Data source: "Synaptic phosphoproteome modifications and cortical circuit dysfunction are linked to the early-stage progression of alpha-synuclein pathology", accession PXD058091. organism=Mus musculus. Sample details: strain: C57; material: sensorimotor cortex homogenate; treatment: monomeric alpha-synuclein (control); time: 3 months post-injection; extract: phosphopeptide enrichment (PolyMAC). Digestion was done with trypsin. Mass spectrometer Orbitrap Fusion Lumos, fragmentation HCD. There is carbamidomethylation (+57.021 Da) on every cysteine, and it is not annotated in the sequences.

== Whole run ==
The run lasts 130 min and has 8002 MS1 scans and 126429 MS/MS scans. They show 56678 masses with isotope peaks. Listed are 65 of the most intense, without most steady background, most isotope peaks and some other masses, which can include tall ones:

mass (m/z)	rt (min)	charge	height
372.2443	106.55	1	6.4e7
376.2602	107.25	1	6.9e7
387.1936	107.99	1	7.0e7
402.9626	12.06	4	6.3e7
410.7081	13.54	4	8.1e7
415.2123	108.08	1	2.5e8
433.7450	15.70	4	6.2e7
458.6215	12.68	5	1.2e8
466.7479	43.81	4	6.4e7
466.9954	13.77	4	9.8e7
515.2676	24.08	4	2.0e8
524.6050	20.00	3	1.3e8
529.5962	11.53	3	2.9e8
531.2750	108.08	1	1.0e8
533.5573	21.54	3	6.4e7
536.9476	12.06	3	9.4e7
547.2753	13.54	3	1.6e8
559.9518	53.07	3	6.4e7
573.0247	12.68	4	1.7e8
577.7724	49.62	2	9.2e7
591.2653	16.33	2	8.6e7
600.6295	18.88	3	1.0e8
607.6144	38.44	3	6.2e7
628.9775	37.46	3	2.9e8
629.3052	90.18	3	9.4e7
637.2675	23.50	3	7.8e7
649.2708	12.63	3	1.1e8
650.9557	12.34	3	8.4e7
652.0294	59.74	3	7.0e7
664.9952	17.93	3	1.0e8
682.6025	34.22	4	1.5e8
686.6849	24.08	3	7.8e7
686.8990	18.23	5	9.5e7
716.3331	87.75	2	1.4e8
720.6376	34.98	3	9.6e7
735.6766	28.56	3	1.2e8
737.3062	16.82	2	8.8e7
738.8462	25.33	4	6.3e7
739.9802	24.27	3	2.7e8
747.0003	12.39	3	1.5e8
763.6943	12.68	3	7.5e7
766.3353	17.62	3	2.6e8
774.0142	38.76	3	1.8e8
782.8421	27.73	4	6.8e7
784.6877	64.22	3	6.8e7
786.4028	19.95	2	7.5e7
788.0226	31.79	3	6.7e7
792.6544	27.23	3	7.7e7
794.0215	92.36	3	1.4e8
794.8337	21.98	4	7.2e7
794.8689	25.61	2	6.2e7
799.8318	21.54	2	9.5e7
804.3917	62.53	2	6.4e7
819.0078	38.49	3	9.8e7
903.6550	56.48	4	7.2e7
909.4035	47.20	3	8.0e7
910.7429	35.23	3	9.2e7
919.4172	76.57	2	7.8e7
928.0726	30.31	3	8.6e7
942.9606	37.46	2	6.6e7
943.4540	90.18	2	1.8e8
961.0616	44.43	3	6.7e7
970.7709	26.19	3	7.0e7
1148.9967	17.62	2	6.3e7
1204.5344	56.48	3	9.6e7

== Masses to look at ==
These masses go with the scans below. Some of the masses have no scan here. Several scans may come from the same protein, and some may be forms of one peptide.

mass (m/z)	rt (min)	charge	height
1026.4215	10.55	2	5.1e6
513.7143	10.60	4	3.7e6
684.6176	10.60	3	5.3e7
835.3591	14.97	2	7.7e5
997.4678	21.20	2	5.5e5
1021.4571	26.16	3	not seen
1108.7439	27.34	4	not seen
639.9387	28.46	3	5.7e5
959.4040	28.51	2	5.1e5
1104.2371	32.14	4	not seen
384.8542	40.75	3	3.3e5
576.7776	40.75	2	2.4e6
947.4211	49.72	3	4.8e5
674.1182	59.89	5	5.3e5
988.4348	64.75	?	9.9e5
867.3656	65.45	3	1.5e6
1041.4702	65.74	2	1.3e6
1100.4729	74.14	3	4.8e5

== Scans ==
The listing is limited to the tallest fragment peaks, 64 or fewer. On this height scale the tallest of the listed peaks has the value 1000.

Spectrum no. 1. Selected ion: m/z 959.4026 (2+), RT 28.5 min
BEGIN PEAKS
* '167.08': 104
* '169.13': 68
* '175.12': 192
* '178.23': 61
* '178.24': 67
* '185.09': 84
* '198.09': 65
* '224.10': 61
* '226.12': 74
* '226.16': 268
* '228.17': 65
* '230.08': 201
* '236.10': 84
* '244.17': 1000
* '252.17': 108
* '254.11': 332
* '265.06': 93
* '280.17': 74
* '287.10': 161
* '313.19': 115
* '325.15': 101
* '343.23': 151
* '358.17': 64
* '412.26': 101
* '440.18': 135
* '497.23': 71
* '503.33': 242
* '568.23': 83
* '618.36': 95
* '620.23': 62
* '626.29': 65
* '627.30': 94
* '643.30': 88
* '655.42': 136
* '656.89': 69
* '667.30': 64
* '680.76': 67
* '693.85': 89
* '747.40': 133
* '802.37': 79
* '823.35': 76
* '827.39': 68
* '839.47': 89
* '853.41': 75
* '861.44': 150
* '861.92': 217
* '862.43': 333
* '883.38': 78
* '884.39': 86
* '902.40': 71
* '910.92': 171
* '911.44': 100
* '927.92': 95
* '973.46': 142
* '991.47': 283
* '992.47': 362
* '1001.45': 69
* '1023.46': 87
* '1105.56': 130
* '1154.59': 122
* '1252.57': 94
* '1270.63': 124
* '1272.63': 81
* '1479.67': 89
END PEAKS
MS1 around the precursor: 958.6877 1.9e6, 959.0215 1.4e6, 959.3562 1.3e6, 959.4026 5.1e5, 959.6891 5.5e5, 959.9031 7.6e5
Putative peptide: S(+79.97)PSADQSLDDS(+79.97)PSKVPK 0.85; or SPS(+79.97)ADQSLDDS(+79.97)PSKVPK 0.10
These differ only in where the modification sits.
Annotated peaks, taking the likeliest candidate:
BEGIN PEAKS
* '167.08': 104 b2-H3PO4
* '169.13': 68 ?
* '175.12': 192 ?
* '178.23': 61 ?
* '178.24': 67 ?
* '185.09': 84 ?
* '198.09': 65 ?
* '224.10': 61 ?
* '226.12': 74 ?
* '226.16': 268 y2-H2O
* '228.17': 65 ?
* '230.08': 201 ?
* '236.10': 84 ?
* '244.17': 1000 y2
* '252.17': 108 ?
* '254.11': 332 b3-H3PO4
* '265.06': 93 b2
* '280.17': 74 ?
* '287.10': 161 ?
* '313.19': 115 int. PSK
* '325.15': 101 b4-H3PO4
* '343.23': 151 y3
* '358.17': 64 ?
* '412.26': 101 int. PSKV
* '440.18': 135 b5-H3PO4
* '497.23': 71 ?
* '503.33': 242 ?
* '568.23': 83 b6-H3PO4
* '618.36': 95 ?
* '620.23': 62 ?
* '626.29': 65 ?
* '627.30': 94 ?
* '643.30': 88 ?
* '655.42': 136 y6
* '656.89': 69 ?
* '667.30': 64 ?
* '680.76': 67 ?
* '693.85': 89 ?
* '747.40': 133 ?
* '802.37': 79 ?
* '823.35': 76 ?
* '827.39': 68 ?
* '839.47': 89 y8-H3PO4
* '853.41': 75 ?
* '861.44': 150 ?
* '861.92': 217 ?
* '862.43': 333 ?
* '883.38': 78 b9-H3PO4
* '884.39': 86 b9-H3PO4 iso1
* '902.40': 71 ?
* '910.92': 171 ?
* '911.44': 100 ?
* '927.92': 95 ?
* '973.46': 142 ?
* '991.47': 283 ?
* '992.47': 362 ?
* '1001.45': 69 ?
* '1023.46': 87 ?
* '1105.56': 130 ?
* '1154.59': 122 y11-H3PO4
* '1252.57': 94 y11
* '1270.63': 124 ?
* '1272.63': 81 ?
* '1479.67': 89 ?
END PEAKS

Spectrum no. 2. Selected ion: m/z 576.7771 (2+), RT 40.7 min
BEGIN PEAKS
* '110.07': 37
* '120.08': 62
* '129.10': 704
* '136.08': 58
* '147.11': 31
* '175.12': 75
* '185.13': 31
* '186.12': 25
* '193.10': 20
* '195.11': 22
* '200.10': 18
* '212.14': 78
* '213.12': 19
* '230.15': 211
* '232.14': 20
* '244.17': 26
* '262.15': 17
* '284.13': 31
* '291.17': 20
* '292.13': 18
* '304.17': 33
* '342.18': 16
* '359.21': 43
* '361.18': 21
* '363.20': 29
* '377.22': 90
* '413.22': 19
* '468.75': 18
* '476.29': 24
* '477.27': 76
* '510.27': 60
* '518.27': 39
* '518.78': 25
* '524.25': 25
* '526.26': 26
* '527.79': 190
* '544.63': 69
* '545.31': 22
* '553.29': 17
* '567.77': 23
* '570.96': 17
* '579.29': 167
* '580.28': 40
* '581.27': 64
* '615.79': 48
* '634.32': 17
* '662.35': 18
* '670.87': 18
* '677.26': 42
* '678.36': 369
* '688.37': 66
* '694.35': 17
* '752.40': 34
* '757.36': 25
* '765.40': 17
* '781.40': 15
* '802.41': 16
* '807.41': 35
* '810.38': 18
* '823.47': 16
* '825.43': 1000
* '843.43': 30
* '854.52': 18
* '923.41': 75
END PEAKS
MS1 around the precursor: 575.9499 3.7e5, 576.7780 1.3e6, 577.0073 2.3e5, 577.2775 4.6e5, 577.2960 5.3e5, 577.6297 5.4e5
Putative peptide: TKFVS(+79.97)FTSR 0.99
Annotated peaks:
BEGIN PEAKS
* '110.07': 37 ?
* '120.08': 62 imm. F
* '129.10': 704 ?
* '136.08': 58 ?
* '147.11': 31 ?
* '175.12': 75 y1
* '185.13': 31 ?
* '186.12': 25 ?
* '193.10': 20 ?
* '195.11': 22 ?
* '200.10': 18 ?
* '212.14': 78 b2-H2O
* '213.12': 19 b2-NH3
* '230.15': 211 b2
* '232.14': 20 ?
* '244.17': 26 ?
* '262.15': 17 y2
* '284.13': 31 ?
* '291.17': 20 ?
* '292.13': 18 ?
* '304.17': 33 ?
* '342.18': 16 ?
* '359.21': 43 b3-H2O
* '361.18': 21 ?
* '363.20': 29 y3
* '377.22': 90 b3
* '413.22': 19 y7-H3PO4(2+)
* '468.75': 18 ?
* '476.29': 24 b4
* '477.27': 76 y8-H3PO4(2+)
* '510.27': 60 y4
* '518.27': 39 ?
* '518.78': 25 ?
* '524.25': 25 ?
* '526.26': 26 y8(2+)
* '527.79': 190 p-H3PO4(2+)
* '544.63': 69 ?
* '545.31': 22 b5-H3PO4
* '553.29': 17 ?
* '567.77': 23 p-H2O(2+)
* '570.96': 17 ?
* '579.29': 167 y5-H3PO4
* '580.28': 40 ?
* '581.27': 64 ?
* '615.79': 48 ?
* '634.32': 17 ?
* '662.35': 18 ?
* '670.87': 18 ?
* '677.26': 42 y5
* '678.36': 369 y6-H3PO4
* '688.37': 66 ?
* '694.35': 17 ?
* '752.40': 34 ?
* '757.36': 25 ?
* '765.40': 17 ?
* '781.40': 15 ?
* '802.41': 16 ?
* '807.41': 35 ?
* '810.38': 18 ?
* '823.47': 16 ?
* '825.43': 1000 y7-H3PO4
* '843.43': 30 ?
* '854.52': 18 ?
* '923.41': 75 y7
END PEAKS

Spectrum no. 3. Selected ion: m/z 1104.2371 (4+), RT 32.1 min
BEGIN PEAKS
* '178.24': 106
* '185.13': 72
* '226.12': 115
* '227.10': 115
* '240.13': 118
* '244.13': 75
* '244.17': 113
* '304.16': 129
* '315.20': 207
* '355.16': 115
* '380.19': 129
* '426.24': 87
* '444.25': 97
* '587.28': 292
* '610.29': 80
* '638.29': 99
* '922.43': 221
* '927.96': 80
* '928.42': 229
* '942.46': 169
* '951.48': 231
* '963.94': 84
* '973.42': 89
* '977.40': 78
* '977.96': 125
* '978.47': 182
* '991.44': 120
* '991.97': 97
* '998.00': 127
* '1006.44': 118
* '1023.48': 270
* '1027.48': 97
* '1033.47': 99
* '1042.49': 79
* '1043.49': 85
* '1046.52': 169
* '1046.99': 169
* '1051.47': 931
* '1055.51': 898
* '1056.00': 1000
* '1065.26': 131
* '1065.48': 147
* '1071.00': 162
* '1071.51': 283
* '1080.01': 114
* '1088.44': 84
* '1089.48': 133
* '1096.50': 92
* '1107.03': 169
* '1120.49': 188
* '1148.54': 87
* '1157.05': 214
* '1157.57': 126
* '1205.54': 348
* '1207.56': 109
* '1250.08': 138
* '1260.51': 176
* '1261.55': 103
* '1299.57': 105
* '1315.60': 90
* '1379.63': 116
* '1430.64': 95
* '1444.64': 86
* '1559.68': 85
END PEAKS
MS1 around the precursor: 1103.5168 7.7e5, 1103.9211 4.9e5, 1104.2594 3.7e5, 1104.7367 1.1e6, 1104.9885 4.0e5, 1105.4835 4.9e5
Putative peptide: (-17.03)-QTPERPTEEPGPQEEEGETAGEAPQVHHAATERTS(+79.97)PGEER 0.75; or (-17.03)-QTPERPTEEPGPQEEEGETAGEAPQVHHAATERT(+79.97)SPGEER 0.10
These differ only in where the modification sits.
Annotated peaks, taking the likeliest candidate:
BEGIN PEAKS
* '178.24': 106 ?
* '185.13': 72 ?
* '226.12': 115 int. AAT-H2O
* '227.10': 115 ?
* '240.13': 118 ?
* '244.13': 75 int. AAT
* '244.17': 113 ?
* '304.16': 129 y2
* '315.20': 207 ?
* '355.16': 115 int. PQE
* '380.19': 129 int. PGPQ
* '426.24': 87 ?
* '444.25': 97 ?
* '587.28': 292 y5
* '610.29': 80 ?
* '638.29': 99 ?
* '922.43': 221 b8
* '927.96': 80 ?
* '928.42': 229 ?
* '942.46': 169 y17-H3PO4(2+)
* '951.48': 231 ?
* '963.94': 84 ?
* '973.42': 89 ?
* '977.40': 78 ?
* '977.96': 125 ?
* '978.47': 182 ?
* '991.44': 120 y17(2+)
* '991.97': 97 ?
* '998.00': 127 ?
* '1006.44': 118 ?
* '1023.48': 270 a9
* '1027.48': 97 ?
* '1033.47': 99 b9-H2O
* '1042.49': 79 y9-H3PO4
* '1043.49': 85 y9-H3PO4 iso1
* '1046.52': 169 ?
* '1046.99': 169 ?
* '1051.47': 931 b9
* '1055.51': 898 ?
* '1056.00': 1000 ?
* '1065.26': 131 ?
* '1065.48': 147 ?
* '1071.00': 162 y20-H3PO4(2+)
* '1071.51': 283 y20-H3PO4(2+) iso1
* '1080.01': 114 ?
* '1088.44': 84 ?
* '1089.48': 133 y30(3+)
* '1096.50': 92 ?
* '1107.03': 169 ?
* '1120.49': 188 ?
* '1148.54': 87 b10
* '1157.05': 214 y22-H3PO4(2+)
* '1157.57': 126 ?
* '1205.54': 348 b11
* '1207.56': 109 ?
* '1250.08': 138 y24-H3PO4(2+)
* '1260.51': 176 ?
* '1261.55': 103 y23-H2O(2+)
* '1299.57': 105 ?
* '1315.60': 90 ?
* '1379.63': 116 ?
* '1430.64': 95 b13
* '1444.64': 86 ?
* '1559.68': 85 b14
END PEAKS

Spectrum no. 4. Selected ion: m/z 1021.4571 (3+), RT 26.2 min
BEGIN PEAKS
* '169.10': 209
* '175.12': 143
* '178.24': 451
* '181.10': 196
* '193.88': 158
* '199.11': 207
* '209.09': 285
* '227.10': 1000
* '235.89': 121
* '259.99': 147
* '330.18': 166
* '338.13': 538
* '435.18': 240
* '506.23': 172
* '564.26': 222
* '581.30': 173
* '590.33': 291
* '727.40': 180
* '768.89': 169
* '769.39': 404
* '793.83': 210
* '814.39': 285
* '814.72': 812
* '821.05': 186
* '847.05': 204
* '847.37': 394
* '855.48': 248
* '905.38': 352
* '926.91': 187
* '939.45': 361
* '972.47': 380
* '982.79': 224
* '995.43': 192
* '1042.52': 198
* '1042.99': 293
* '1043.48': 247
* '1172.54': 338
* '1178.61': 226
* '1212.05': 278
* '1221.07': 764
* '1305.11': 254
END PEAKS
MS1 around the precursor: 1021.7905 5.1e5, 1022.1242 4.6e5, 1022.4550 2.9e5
Putative peptide: EPEPAPPYHS(+79.97)PEDSRDHADKHGCIIK 0.90
Annotated peaks:
BEGIN PEAKS
* '169.10': 209 int. PA
* '175.12': 143 ?
* '178.24': 451 ?
* '181.10': 196 ?
* '193.88': 158 ?
* '199.11': 207 a2
* '209.09': 285 b2-H2O
* '227.10': 1000 b2
* '235.89': 121 ?
* '259.99': 147 ?
* '330.18': 166 ?
* '338.13': 538 b3-H2O
* '435.18': 240 b4-H2O
* '506.23': 172 b5-H2O
* '564.26': 222 ?
* '581.30': 173 y10-NH3(2+)
* '590.33': 291 y5
* '727.40': 180 y6
* '768.89': 169 y13(2+)
* '769.39': 404 ?
* '793.83': 210 ?
* '814.39': 285 ?
* '814.72': 812 ?
* '821.05': 186 ?
* '847.05': 204 ?
* '847.37': 394 ?
* '855.48': 248 y7
* '905.38': 352 ?
* '926.91': 187 ?
* '939.45': 361 y16(2+)
* '972.47': 380 ?
* '982.79': 224 ?
* '995.43': 192 ?
* '1042.52': 198 ?
* '1042.99': 293 ?
* '1043.48': 247 ?
* '1172.54': 338 y20-H3PO4(2+)
* '1178.61': 226 y10
* '1212.05': 278 ?
* '1221.07': 764 y21-H3PO4(2+)
* '1305.11': 254 y23-H3PO4(2+)
END PEAKS

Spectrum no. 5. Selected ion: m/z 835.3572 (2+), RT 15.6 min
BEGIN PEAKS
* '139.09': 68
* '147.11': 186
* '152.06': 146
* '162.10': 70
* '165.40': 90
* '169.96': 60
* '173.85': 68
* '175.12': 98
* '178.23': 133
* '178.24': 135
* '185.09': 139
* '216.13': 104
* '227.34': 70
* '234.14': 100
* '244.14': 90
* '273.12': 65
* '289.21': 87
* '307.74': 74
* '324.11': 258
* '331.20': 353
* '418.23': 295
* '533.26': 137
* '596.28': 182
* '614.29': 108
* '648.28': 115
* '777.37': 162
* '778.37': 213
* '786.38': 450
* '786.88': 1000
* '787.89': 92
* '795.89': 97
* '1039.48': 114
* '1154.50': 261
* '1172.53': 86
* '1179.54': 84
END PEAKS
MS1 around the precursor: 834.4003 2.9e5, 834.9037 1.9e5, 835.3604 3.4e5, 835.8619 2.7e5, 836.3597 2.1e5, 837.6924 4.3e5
Putative peptide: RS(+79.97)PSADQSLDDSPSK 0.60; or RSPS(+79.97)ADQSLDDSPSK 0.25; or RSPSADQS(+79.97)LDDSPSK 0.15
These differ only in where the modification sits.
Annotated peaks, taking the likeliest candidate:
BEGIN PEAKS
* '139.09': 68 ?
* '147.11': 186 y1
* '152.06': 146 ?
* '162.10': 70 ?
* '165.40': 90 ?
* '169.96': 60 ?
* '173.85': 68 ?
* '175.12': 98 ?
* '178.23': 133 ?
* '178.24': 135 ?
* '185.09': 139 int. PS
* '216.13': 104 y2-H2O
* '227.34': 70 ?
* '234.14': 100 y2
* '244.14': 90 ?
* '273.12': 65 ?
* '289.21': 87 ?
* '307.74': 74 ?
* '324.11': 258 b2
* '331.20': 353 y3
* '418.23': 295 y4
* '533.26': 137 y5
* '596.28': 182 b6-H3PO4
* '614.29': 108 ?
* '648.28': 115 y6
* '777.37': 162 ?
* '778.37': 213 ?
* '786.38': 450 ?
* '786.88': 1000 ?
* '787.89': 92 ?
* '795.89': 97 ?
* '1039.48': 114 b10-H3PO4
* '1154.50': 261 b11-H3PO4
* '1172.53': 86 ?
* '1179.54': 84 ?
END PEAKS

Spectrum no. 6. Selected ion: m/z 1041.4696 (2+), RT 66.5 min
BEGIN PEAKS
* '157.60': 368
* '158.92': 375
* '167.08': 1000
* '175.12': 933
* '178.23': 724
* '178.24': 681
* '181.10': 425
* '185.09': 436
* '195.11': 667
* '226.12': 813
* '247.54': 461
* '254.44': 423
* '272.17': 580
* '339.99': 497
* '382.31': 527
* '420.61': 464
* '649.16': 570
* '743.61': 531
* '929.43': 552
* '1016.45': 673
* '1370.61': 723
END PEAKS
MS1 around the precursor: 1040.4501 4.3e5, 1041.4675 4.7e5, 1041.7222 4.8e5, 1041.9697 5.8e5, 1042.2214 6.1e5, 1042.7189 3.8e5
Putative peptide: S(+79.97)PESRPGVVYS(+79.97)NTKFPR via the M+1 peak 0.10; or S(+79.97)PES(+79.97)RPGVVYSNTKFPR via the M+1 peak 0.10; or S(+79.97)PESRPGVVY(+79.97)SNTKFPR via the M+1 peak 0.10; or S(+79.97)PESRPGVVYSNT(+79.97)KFPR via the M+1 peak 0.05
These differ only in where the modification sits.
Annotated peaks, taking the likeliest candidate:
BEGIN PEAKS
* '157.60': 368 ?
* '158.92': 375 ?
* '167.08': 1000 b2-H3PO4
* '175.12': 933 y1
* '178.23': 724 ?
* '178.24': 681 ?
* '181.10': 425 ?
* '185.09': 436 ?
* '195.11': 667 ?
* '226.12': 813 ?
* '247.54': 461 ?
* '254.44': 423 ?
* '272.17': 580 y2
* '339.99': 497 ?
* '382.31': 527 ?
* '420.61': 464 ?
* '649.16': 570 ?
* '743.61': 531 ?
* '929.43': 552 y7
* '1016.45': 673 ?
* '1370.61': 723 ?
END PEAKS

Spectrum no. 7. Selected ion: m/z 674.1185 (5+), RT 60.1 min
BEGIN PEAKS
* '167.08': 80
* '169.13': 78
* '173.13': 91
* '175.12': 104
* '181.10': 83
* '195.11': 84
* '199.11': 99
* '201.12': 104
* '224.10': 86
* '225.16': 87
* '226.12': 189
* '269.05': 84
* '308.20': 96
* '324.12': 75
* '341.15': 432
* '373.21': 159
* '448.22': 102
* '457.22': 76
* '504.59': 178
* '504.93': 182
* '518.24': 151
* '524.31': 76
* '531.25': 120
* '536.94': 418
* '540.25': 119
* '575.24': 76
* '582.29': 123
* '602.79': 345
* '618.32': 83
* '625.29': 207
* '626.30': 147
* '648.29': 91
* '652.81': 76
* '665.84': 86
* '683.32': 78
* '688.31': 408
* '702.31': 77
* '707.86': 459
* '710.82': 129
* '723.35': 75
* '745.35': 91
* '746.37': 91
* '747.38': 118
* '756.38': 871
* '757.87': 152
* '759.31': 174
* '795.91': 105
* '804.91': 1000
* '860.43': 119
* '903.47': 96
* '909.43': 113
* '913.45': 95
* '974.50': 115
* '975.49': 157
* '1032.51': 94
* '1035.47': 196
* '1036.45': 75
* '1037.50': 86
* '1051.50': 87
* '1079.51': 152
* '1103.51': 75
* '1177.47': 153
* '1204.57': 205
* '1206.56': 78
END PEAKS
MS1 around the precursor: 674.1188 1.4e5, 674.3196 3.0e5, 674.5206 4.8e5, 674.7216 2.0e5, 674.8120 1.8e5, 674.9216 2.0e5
Putative peptide: TS(+79.97)PGEERGPWPQDLQPPPLPGHHKDEQEK 0.65; or T(+79.97)SPGEERGPWPQDLQPPPLPGHHKDEQEK 0.25
These differ only in where the modification sits.
Annotated peaks, taking the likeliest candidate:
BEGIN PEAKS
* '167.08': 80 ?
* '169.13': 78 ?
* '173.13': 91 ?
* '175.12': 104 ?
* '181.10': 83 ?
* '195.11': 84 int. PP
* '199.11': 99 ?
* '201.12': 104 ?
* '224.10': 86 ?
* '225.16': 87 ?
* '226.12': 189 int. PQ
* '269.05': 84 b2
* '308.20': 96 int. PPL
* '324.12': 75 ?
* '341.15': 432 int. PQD
* '373.21': 159 ?
* '448.22': 102 y7-H2O(2+)
* '457.22': 76 y7(2+)
* '504.59': 178 y13(3+)
* '504.93': 182 y13(3+) iso1
* '518.24': 151 ?
* '524.31': 76 ?
* '531.25': 120 ?
* '536.94': 418 y14(3+)
* '540.25': 119 b10-H3PO4(2+)
* '575.24': 76 ?
* '582.29': 123 int. PQDLQ
* '602.79': 345 y10(2+)
* '618.32': 83 ?
* '625.29': 207 ?
* '626.30': 147 ?
* '648.29': 91 ?
* '652.81': 76 b12-H3PO4(2+)
* '665.84': 86 ?
* '683.32': 78 ?
* '688.31': 408 ?
* '702.31': 77 ?
* '707.86': 459 y12(2+)
* '710.82': 129 ?
* '723.35': 75 ?
* '745.35': 91 ?
* '746.37': 91 ?
* '747.38': 118 y13-H2O(2+)
* '756.38': 871 y13(2+)
* '757.87': 152 ?
* '759.31': 174 b13(2+)
* '795.91': 105 y14-H2O(2+)
* '804.91': 1000 y14(2+)
* '860.43': 119 y15-NH3(2+)
* '903.47': 96 ?
* '909.43': 113 ?
* '913.45': 95 y7
* '974.50': 115 ?
* '975.49': 157 ?
* '1032.51': 94 ?
* '1035.47': 196 ?
* '1036.45': 75 ?
* '1037.50': 86 ?
* '1051.50': 87 ?
* '1079.51': 152 ?
* '1103.51': 75 ?
* '1177.47': 153 b10
* '1204.57': 205 y10
* '1206.56': 78 ?
END PEAKS

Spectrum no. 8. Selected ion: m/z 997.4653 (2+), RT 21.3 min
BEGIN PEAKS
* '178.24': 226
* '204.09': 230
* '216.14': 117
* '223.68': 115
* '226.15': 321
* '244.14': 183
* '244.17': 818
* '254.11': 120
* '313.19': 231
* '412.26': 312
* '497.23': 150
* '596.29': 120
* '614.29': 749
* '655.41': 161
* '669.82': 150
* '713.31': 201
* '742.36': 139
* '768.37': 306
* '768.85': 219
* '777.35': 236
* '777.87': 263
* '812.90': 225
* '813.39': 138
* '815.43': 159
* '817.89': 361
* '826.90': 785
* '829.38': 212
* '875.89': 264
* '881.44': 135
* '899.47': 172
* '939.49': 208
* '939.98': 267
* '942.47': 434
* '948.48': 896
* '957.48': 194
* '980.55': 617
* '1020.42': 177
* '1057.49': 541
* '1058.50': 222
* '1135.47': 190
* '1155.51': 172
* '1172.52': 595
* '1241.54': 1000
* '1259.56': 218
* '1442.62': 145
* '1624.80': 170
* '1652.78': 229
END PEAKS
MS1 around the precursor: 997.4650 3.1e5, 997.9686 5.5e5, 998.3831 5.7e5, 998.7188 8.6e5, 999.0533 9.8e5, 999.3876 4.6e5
Putative peptide: RSPSADQSLDDS(+79.97)PSKVPK 0.90; or RSPSADQSLDDSPS(+79.97)KVPK 0.10
These differ only in where the modification sits.
Annotated peaks, taking the likeliest candidate:
BEGIN PEAKS
* '178.24': 226 ?
* '204.09': 230 ?
* '216.14': 117 int. SK
* '223.68': 115 ?
* '226.15': 321 y2-H2O
* '244.14': 183 b2
* '244.17': 818 y2
* '254.11': 120 ?
* '313.19': 231 int. PSK
* '412.26': 312 int. PSKV
* '497.23': 150 ?
* '596.29': 120 ?
* '614.29': 749 b6
* '655.41': 161 y6
* '669.82': 150 ?
* '713.31': 201 b14-H3PO4(2+)
* '742.36': 139 b7
* '768.37': 306 ?
* '768.85': 219 ?
* '777.35': 236 b15-H3PO4(2+)
* '777.87': 263 ?
* '812.90': 225 ?
* '813.39': 138 ?
* '815.43': 159 ?
* '817.89': 361 ?
* '826.90': 785 b16-H3PO4(2+)
* '829.38': 212 b8
* '875.89': 264 b16(2+)
* '881.44': 135 ?
* '899.47': 172 ?
* '939.49': 208 ?
* '939.98': 267 ?
* '942.47': 434 b9
* '948.48': 896 p-H3PO4(2+)
* '957.48': 194 ?
* '980.55': 617 ?
* '1020.42': 177 ?
* '1057.49': 541 b10
* '1058.50': 222 ?
* '1135.47': 190 ?
* '1155.51': 172 ?
* '1172.52': 595 b11
* '1241.54': 1000 b12-H3PO4
* '1259.56': 218 ?
* '1442.62': 145 ?
* '1624.80': 170 ?
* '1652.78': 229 b16-H3PO4
END PEAKS

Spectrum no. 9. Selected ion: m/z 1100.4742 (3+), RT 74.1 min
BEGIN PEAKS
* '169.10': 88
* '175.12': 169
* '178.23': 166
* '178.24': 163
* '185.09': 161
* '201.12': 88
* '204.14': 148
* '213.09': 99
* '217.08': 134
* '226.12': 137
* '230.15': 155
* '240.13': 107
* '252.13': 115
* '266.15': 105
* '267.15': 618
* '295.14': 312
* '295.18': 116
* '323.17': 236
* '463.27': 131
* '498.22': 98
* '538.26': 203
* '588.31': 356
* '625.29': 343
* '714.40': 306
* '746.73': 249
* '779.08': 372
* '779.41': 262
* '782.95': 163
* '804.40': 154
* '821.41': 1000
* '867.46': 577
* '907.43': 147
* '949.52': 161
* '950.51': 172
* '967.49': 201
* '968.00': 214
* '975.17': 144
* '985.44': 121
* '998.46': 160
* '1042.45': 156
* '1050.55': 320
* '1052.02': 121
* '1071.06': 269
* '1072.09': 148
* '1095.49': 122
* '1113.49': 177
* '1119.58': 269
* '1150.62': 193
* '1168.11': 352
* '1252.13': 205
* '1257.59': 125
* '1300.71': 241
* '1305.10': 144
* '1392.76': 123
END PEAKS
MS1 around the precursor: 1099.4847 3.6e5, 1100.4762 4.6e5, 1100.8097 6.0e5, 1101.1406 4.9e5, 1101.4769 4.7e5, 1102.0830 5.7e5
Putative peptide: FFTTGS(+79.97)DSESESSLS(+79.97)GEELVTKPVSGNYGK 0.05; or FFTTGSDS(+79.97)ESESSLS(+79.97)GEELVTKPVSGNYGK 0.05; or FFTTGS(+79.97)DSESESS(+79.97)LSGEELVTKPVSGNYGK 0.05; or FFTT(+79.97)GSDSESESSLS(+79.97)GEELVTKPVSGNYGK 0.05
These differ only in where the modification sits.
Annotated peaks, taking the likeliest candidate:
BEGIN PEAKS
* '169.10': 88 ?
* '175.12': 169 ?
* '178.23': 166 ?
* '178.24': 163 ?
* '185.09': 161 ?
* '201.12': 88 ?
* '204.14': 148 y2
* '213.09': 99 ?
* '217.08': 134 ?
* '226.12': 137 ?
* '230.15': 155 ?
* '240.13': 107 ?
* '252.13': 115 ?
* '266.15': 105 ?
* '267.15': 618 a2
* '295.14': 312 b2
* '295.18': 116 ?
* '323.17': 236 ?
* '463.27': 131 ?
* '498.22': 98 ?
* '538.26': 203 y5
* '588.31': 356 ?
* '625.29': 343 y6
* '714.40': 306 ?
* '746.73': 249 ?
* '779.08': 372 ?
* '779.41': 262 ?
* '782.95': 163 ?
* '804.40': 154 ?
* '821.41': 1000 y8
* '867.46': 577 ?
* '907.43': 147 ?
* '949.52': 161 y9
* '950.51': 172 ?
* '967.49': 201 y19-H3PO4(2+)
* '968.00': 214 ?
* '975.17': 144 ?
* '985.44': 121 ?
* '998.46': 160 ?
* '1042.45': 156 ?
* '1050.55': 320 y10
* '1052.02': 121 ?
* '1071.06': 269 ?
* '1072.09': 148 ?
* '1095.49': 122 ?
* '1113.49': 177 ?
* '1119.58': 269 ?
* '1150.62': 193 ?
* '1168.11': 352 ?
* '1252.13': 205 ?
* '1257.59': 125 ?
* '1300.71': 241 ?
* '1305.10': 144 ?
* '1392.76': 123 ?
END PEAKS

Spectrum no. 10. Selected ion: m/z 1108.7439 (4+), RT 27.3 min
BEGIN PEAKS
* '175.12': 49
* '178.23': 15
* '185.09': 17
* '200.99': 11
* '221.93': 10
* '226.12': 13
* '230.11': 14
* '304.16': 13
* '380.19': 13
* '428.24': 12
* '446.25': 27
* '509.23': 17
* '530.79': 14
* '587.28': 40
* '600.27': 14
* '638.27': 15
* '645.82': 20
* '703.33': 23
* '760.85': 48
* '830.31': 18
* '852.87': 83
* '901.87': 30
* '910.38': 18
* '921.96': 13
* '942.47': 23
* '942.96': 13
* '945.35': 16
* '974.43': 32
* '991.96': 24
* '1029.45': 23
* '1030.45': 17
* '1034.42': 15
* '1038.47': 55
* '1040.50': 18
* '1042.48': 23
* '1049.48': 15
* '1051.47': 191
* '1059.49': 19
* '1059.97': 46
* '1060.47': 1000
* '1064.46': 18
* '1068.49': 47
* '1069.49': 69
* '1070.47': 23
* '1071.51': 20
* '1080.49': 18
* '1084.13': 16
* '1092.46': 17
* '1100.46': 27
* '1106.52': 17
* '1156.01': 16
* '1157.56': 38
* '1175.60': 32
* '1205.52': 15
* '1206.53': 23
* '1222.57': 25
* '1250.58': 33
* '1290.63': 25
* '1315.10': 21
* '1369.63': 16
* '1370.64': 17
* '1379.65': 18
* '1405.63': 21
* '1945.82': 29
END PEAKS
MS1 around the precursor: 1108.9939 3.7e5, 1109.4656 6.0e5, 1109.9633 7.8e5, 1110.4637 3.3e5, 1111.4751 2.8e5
Putative peptide: QTPERPTEEPGPQEEEGETAGEAPQVHHAATERTS(+79.97)PGEER via the M+1 peak 0.50; or QTPERPTEEPGPQEEEGETAGEAPQVHHAATERT(+79.97)SPGEER via the M+1 peak 0.05
These differ only in where the modification sits.
Annotated peaks, taking the likeliest candidate:
BEGIN PEAKS
* '175.12': 49 y1
* '178.23': 15 ?
* '185.09': 17 ?
* '200.99': 11 ?
* '221.93': 10 ?
* '226.12': 13 ?
* '230.11': 14 b2
* '304.16': 13 y2
* '380.19': 13 ?
* '428.24': 12 ?
* '446.25': 27 ?
* '509.23': 17 ?
* '530.79': 14 ?
* '587.28': 40 y5
* '600.27': 14 ?
* '638.27': 15 ?
* '645.82': 20 ?
* '703.33': 23 ?
* '760.85': 48 ?
* '830.31': 18 ?
* '852.87': 83 ?
* '901.87': 30 ?
* '910.38': 18 ?
* '921.96': 13 ?
* '942.47': 23 y17-H3PO4(2+)
* '942.96': 13 ?
* '945.35': 16 ?
* '974.43': 32 ?
* '991.96': 24 ?
* '1029.45': 23 ?
* '1030.45': 17 ?
* '1034.42': 15 ?
* '1038.47': 55 ?
* '1040.50': 18 a9
* '1042.48': 23 y9-H3PO4
* '1049.48': 15 ?
* '1051.47': 191 b9-NH3
* '1059.49': 19 ?
* '1059.97': 46 ?
* '1060.47': 1000 ?
* '1064.46': 18 ?
* '1068.49': 47 b9
* '1069.49': 69 b9 iso1
* '1070.47': 23 y29(3+)
* '1071.51': 20 ?
* '1080.49': 18 ?
* '1084.13': 16 ?
* '1092.46': 17 ?
* '1100.46': 27 ?
* '1106.52': 17 y21-H3PO4(2+)
* '1156.01': 16 ?
* '1157.56': 38 ?
* '1175.60': 32 ?
* '1205.52': 15 ?
* '1206.53': 23 ?
* '1222.57': 25 b11
* '1250.58': 33 ?
* '1290.63': 25 ?
* '1315.10': 21 ?
* '1369.63': 16 ?
* '1370.64': 17 ?
* '1379.65': 18 ?
* '1405.63': 21 ?
* '1945.82': 29 ?
END PEAKS

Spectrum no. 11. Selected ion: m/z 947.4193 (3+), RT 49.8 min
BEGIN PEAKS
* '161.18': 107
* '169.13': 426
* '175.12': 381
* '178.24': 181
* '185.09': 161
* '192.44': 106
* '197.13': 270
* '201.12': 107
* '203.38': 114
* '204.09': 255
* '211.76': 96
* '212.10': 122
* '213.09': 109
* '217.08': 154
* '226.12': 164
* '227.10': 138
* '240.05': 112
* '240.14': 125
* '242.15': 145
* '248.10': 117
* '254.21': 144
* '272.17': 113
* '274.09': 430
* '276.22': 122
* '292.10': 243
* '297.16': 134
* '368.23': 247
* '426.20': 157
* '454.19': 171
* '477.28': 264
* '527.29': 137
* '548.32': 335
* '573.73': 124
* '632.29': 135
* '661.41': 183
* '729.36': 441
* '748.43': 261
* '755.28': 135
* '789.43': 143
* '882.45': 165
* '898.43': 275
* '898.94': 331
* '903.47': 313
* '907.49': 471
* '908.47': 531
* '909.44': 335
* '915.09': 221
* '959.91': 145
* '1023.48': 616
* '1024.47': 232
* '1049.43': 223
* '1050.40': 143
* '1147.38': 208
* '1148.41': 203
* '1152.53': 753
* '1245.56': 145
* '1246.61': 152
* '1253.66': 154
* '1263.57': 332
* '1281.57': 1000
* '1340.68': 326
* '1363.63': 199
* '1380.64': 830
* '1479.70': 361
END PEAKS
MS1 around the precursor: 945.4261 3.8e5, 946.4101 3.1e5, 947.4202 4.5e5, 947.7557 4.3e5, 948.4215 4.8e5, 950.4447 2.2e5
Putative peptide: KGS(+79.97)ISSTQDT(+79.97)PVVVEEDCSLASSKR 0.20; or KGSIS(+79.97)STQDT(+79.97)PVVVEEDCSLASSKR 0.20; or KGSISS(+79.97)TQDT(+79.97)PVVVEEDCSLASSKR 0.15; or KGS(+79.97)IS(+79.97)STQDTPVVVEEDCSLASSKR 0.10
These differ only in where the modification sits.
Annotated peaks, taking the likeliest candidate:
BEGIN PEAKS
* '161.18': 107 ?
* '169.13': 426 int. PV-CO
* '175.12': 381 y1
* '178.24': 181 ?
* '185.09': 161 ?
* '192.44': 106 ?
* '197.13': 270 int. PV
* '201.12': 107 int. IS
* '203.38': 114 ?
* '204.09': 255 ?
* '211.76': 96 ?
* '212.10': 122 ?
* '213.09': 109 ?
* '217.08': 154 ?
* '226.12': 164 ?
* '227.10': 138 ?
* '240.05': 112 ?
* '240.14': 125 ?
* '242.15': 145 ?
* '248.10': 117 ?
* '254.21': 144 ?
* '272.17': 113 ?
* '274.09': 430 ?
* '276.22': 122 ?
* '292.10': 243 ?
* '297.16': 134 ?
* '368.23': 247 b4-H3PO4
* '426.20': 157 ?
* '454.19': 171 ?
* '477.28': 264 y4
* '527.29': 137 ?
* '548.32': 335 y5
* '573.73': 124 ?
* '632.29': 135 b12-H3PO4(2+)
* '661.41': 183 y6
* '729.36': 441 ?
* '748.43': 261 y7
* '755.28': 135 ?
* '789.43': 143 ?
* '882.45': 165 ?
* '898.43': 275 ?
* '898.94': 331 ?
* '903.47': 313 ?
* '907.49': 471 ?
* '908.47': 531 y8
* '909.44': 335 ?
* '915.09': 221 ?
* '959.91': 145 ?
* '1023.48': 616 y9
* '1024.47': 232 ?
* '1049.43': 223 ?
* '1050.40': 143 ?
* '1147.38': 208 ?
* '1148.41': 203 ?
* '1152.53': 753 y10
* '1245.56': 145 ?
* '1246.61': 152 ?
* '1253.66': 154 ?
* '1263.57': 332 b12-H3PO4
* '1281.57': 1000 y11
* '1340.68': 326 ?
* '1363.63': 199 y12-NH3
* '1380.64': 830 y12
* '1479.70': 361 y13
END PEAKS

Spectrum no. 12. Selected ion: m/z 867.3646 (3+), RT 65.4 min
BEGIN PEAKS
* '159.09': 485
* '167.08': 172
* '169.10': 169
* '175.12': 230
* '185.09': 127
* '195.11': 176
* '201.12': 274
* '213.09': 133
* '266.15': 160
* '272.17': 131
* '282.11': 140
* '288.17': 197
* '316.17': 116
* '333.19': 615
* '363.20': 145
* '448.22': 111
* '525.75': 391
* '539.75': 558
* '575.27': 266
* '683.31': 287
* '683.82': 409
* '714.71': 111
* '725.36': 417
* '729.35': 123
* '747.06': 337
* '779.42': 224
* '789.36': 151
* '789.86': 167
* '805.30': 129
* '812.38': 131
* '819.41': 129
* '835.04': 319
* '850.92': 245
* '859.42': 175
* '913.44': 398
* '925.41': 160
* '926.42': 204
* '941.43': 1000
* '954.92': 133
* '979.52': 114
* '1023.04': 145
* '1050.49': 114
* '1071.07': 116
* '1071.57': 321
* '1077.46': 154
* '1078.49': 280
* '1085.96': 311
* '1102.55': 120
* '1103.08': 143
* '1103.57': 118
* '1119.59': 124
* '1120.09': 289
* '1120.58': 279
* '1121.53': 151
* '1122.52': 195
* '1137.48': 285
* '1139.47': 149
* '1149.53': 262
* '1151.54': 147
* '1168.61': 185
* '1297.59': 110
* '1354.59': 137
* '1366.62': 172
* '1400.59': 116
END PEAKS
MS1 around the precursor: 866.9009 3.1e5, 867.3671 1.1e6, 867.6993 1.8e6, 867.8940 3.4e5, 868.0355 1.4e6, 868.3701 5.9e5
Putative peptide: DLQRPDSEHAFS(+79.97)PDSENFDWK 0.90
Annotated peaks:
BEGIN PEAKS
* '159.09': 485 imm. W
* '167.08': 172 ?
* '169.10': 169 ?
* '175.12': 230 ?
* '185.09': 127 ?
* '195.11': 176 ?
* '201.12': 274 a2
* '213.09': 133 ?
* '266.15': 160 ?
* '272.17': 131 ?
* '282.11': 140 ?
* '288.17': 197 ?
* '316.17': 116 y2-NH3
* '333.19': 615 y2
* '363.20': 145 ?
* '448.22': 111 y3
* '525.75': 391 ?
* '539.75': 558 b9(2+)
* '575.27': 266 b10(2+)
* '683.31': 287 b12-H3PO4(2+)
* '683.82': 409 b12-H3PO4(2+) iso1
* '714.71': 111 ?
* '725.36': 417 b6
* '729.35': 123 ?
* '747.06': 337 ?
* '779.42': 224 ?
* '789.36': 151 b14-H3PO4(2+)
* '789.86': 167 b14-H3PO4(2+) iso1
* '805.30': 129 ?
* '812.38': 131 b7
* '819.41': 129 ?
* '835.04': 319 ?
* '850.92': 245 ?
* '859.42': 175 ?
* '913.44': 398 a8
* '925.41': 160 y7
* '926.42': 204 ?
* '941.43': 1000 b8
* '954.92': 133 ?
* '979.52': 114 ?
* '1023.04': 145 ?
* '1050.49': 114 a9
* '1071.07': 116 ?
* '1071.57': 321 ?
* '1077.46': 154 ?
* '1078.49': 280 b9
* '1085.96': 311 ?
* '1102.55': 120 ?
* '1103.08': 143 ?
* '1103.57': 118 ?
* '1119.59': 124 ?
* '1120.09': 289 ?
* '1120.58': 279 ?
* '1121.53': 151 ?
* '1122.52': 195 ?
* '1137.48': 285 y9
* '1139.47': 149 ?
* '1149.53': 262 b10
* '1151.54': 147 ?
* '1168.61': 185 ?
* '1297.59': 110 ?
* '1354.59': 137 ?
* '1366.62': 172 ?
* '1400.59': 116 ?
END PEAKS

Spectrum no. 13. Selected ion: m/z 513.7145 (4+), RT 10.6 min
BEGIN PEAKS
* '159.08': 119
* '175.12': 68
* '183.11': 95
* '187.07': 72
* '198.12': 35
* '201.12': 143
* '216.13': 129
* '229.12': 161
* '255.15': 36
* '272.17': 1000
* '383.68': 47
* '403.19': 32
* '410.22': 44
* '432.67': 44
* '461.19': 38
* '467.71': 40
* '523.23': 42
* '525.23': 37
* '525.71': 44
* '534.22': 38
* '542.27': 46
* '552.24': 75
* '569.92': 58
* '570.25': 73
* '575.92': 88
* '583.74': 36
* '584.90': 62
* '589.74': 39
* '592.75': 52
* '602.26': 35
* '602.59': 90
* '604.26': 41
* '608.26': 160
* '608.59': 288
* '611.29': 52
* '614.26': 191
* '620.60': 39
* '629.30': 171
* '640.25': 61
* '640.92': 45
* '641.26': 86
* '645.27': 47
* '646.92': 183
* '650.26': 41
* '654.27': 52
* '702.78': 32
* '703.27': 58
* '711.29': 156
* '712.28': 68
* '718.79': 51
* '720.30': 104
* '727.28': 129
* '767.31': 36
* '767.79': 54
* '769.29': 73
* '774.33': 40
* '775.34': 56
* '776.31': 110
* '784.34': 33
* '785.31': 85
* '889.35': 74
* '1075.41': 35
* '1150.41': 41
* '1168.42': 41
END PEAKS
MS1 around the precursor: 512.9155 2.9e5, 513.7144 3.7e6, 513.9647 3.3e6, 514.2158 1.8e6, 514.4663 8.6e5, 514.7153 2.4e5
Putative peptide: IDASKNEEDEGHSNSS(+79.97)PR 0.90; or IDASKNEEDEGHSNS(+79.97)SPR 0.05
These differ only in where the modification sits.
Annotated peaks, taking the likeliest candidate:
BEGIN PEAKS
* '159.08': 119 int. AS
* '175.12': 68 y1
* '183.11': 95 ?
* '187.07': 72 int. DA
* '198.12': 35 int. SK-H2O
* '201.12': 143 a2
* '216.13': 129 int. SK
* '229.12': 161 b2
* '255.15': 36 y2-NH3
* '272.17': 1000 y2
* '383.68': 47 y7-H3PO4(2+)
* '403.19': 32 ?
* '410.22': 44 ?
* '432.67': 44 y7(2+)
* '461.19': 38 y8(2+)
* '467.71': 40 ?
* '523.23': 42 ?
* '525.23': 37 ?
* '525.71': 44 y9(2+)
* '534.22': 38 y10-H3PO4(2+)
* '542.27': 46 y5-H3PO4
* '552.24': 75 ?
* '569.92': 58 ?
* '570.25': 73 ?
* '575.92': 88 ?
* '583.74': 36 ?
* '584.90': 62 y15(3+)
* '589.74': 39 ?
* '592.75': 52 ?
* '602.26': 35 ?
* '602.59': 90 ?
* '604.26': 41 ?
* '608.26': 160 ?
* '608.59': 288 y16(3+)
* '611.29': 52 ?
* '614.26': 191 ?
* '620.60': 39 ?
* '629.30': 171 y6-H3PO4
* '640.25': 61 y5
* '640.92': 45 ?
* '641.26': 86 ?
* '645.27': 47 ?
* '646.92': 183 y17(3+)
* '650.26': 41 ?
* '654.27': 52 b12-H2O(2+)
* '702.78': 32 ?
* '703.27': 58 ?
* '711.29': 156 ?
* '712.28': 68 ?
* '718.79': 51 ?
* '720.30': 104 y13-H3PO4(2+)
* '727.28': 129 y6
* '767.31': 36 ?
* '767.79': 54 ?
* '769.29': 73 y13(2+)
* '774.33': 40 ?
* '775.34': 56 ?
* '776.31': 110 ?
* '784.34': 33 y14-H3PO4(2+)
* '785.31': 85 ?
* '889.35': 74 ?
* '1075.41': 35 ?
* '1150.41': 41 ?
* '1168.42': 41 ?
END PEAKS

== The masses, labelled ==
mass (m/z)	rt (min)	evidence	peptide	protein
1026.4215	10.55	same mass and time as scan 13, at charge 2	IDASKNEEDEGHSNSS(+79.97)PR (site uncertain)	Hnrnpd
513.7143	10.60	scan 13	IDASKNEEDEGHSNSS(+79.97)PR (site uncertain)	Hnrnpd
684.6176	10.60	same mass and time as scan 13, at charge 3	IDASKNEEDEGHSNSS(+79.97)PR (site uncertain)	Hnrnpd
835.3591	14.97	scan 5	RS(+79.97)PSADQSLDDSPSK (site uncertain)	Kcnq2
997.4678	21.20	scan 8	RSPSADQSLDDS(+79.97)PSKVPK (site uncertain)	Kcnq2
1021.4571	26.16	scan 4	EPEPAPPYHS(+79.97)PEDSRDHADKHGCIIK	Kcnq2
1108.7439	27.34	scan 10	QTPERPTEEPGPQEEEGETAGEAPQVHHAATERTS(+79.97)PGEER via the M+1 peak (only a guess)	Sptb, if the peptide is right
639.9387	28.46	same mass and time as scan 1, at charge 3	S(+79.97)PSADQSLDDS(+79.97)PSKVPK (site uncertain)	Kcnq2
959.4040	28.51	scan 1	S(+79.97)PSADQSLDDS(+79.97)PSKVPK (site uncertain)	Kcnq2
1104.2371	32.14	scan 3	(-17.03)-QTPERPTEEPGPQEEEGETAGEAPQVHHAATERTS(+79.97)PGEER (site uncertain)	Sptb
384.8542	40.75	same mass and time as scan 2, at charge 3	TKFVS(+79.97)FTSR	Ngef (or a close relative)
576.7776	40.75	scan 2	TKFVS(+79.97)FTSR	Ngef (or a close relative)
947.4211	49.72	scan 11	KGS(+79.97)ISSTQDT(+79.97)PVVVEEDCSLASSKR (only a guess)	Pitpnm3, if the peptide is right
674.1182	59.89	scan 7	TS(+79.97)PGEERGPWPQDLQPPPLPGHHKDEQEK (site uncertain)	Sptb
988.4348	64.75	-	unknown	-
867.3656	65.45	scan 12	DLQRPDSEHAFS(+79.97)PDSENFDWK	a variant or close relative of Apc
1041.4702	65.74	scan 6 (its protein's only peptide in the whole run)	S(+79.97)PESRPGVVYS(+79.97)NTKFPR via the M+1 peak (only a guess)	Helz, if the peptide is right (rests on one peptide)
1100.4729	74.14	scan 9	FFTTGS(+79.97)DSESESSLS(+79.97)GEELVTKPVSGNYGK (only a guess)	Eif3c, if the peptide is right

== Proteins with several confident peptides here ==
- Scans 1, 4, 5 and 8: 4 peptides of Potassium voltage-gated channel subfamily KQT member 2 (Kcnq2, Q9Z351). These scans cover residues 437-454 and 672-697 of its 759 residues.
- Scans 3 and 7: 2 peptides of Spectrin beta chain (Sptb, Q3UGX2). These scans cover residues 2080-2141 of its 2329 residues. Scan 10 may belong here too.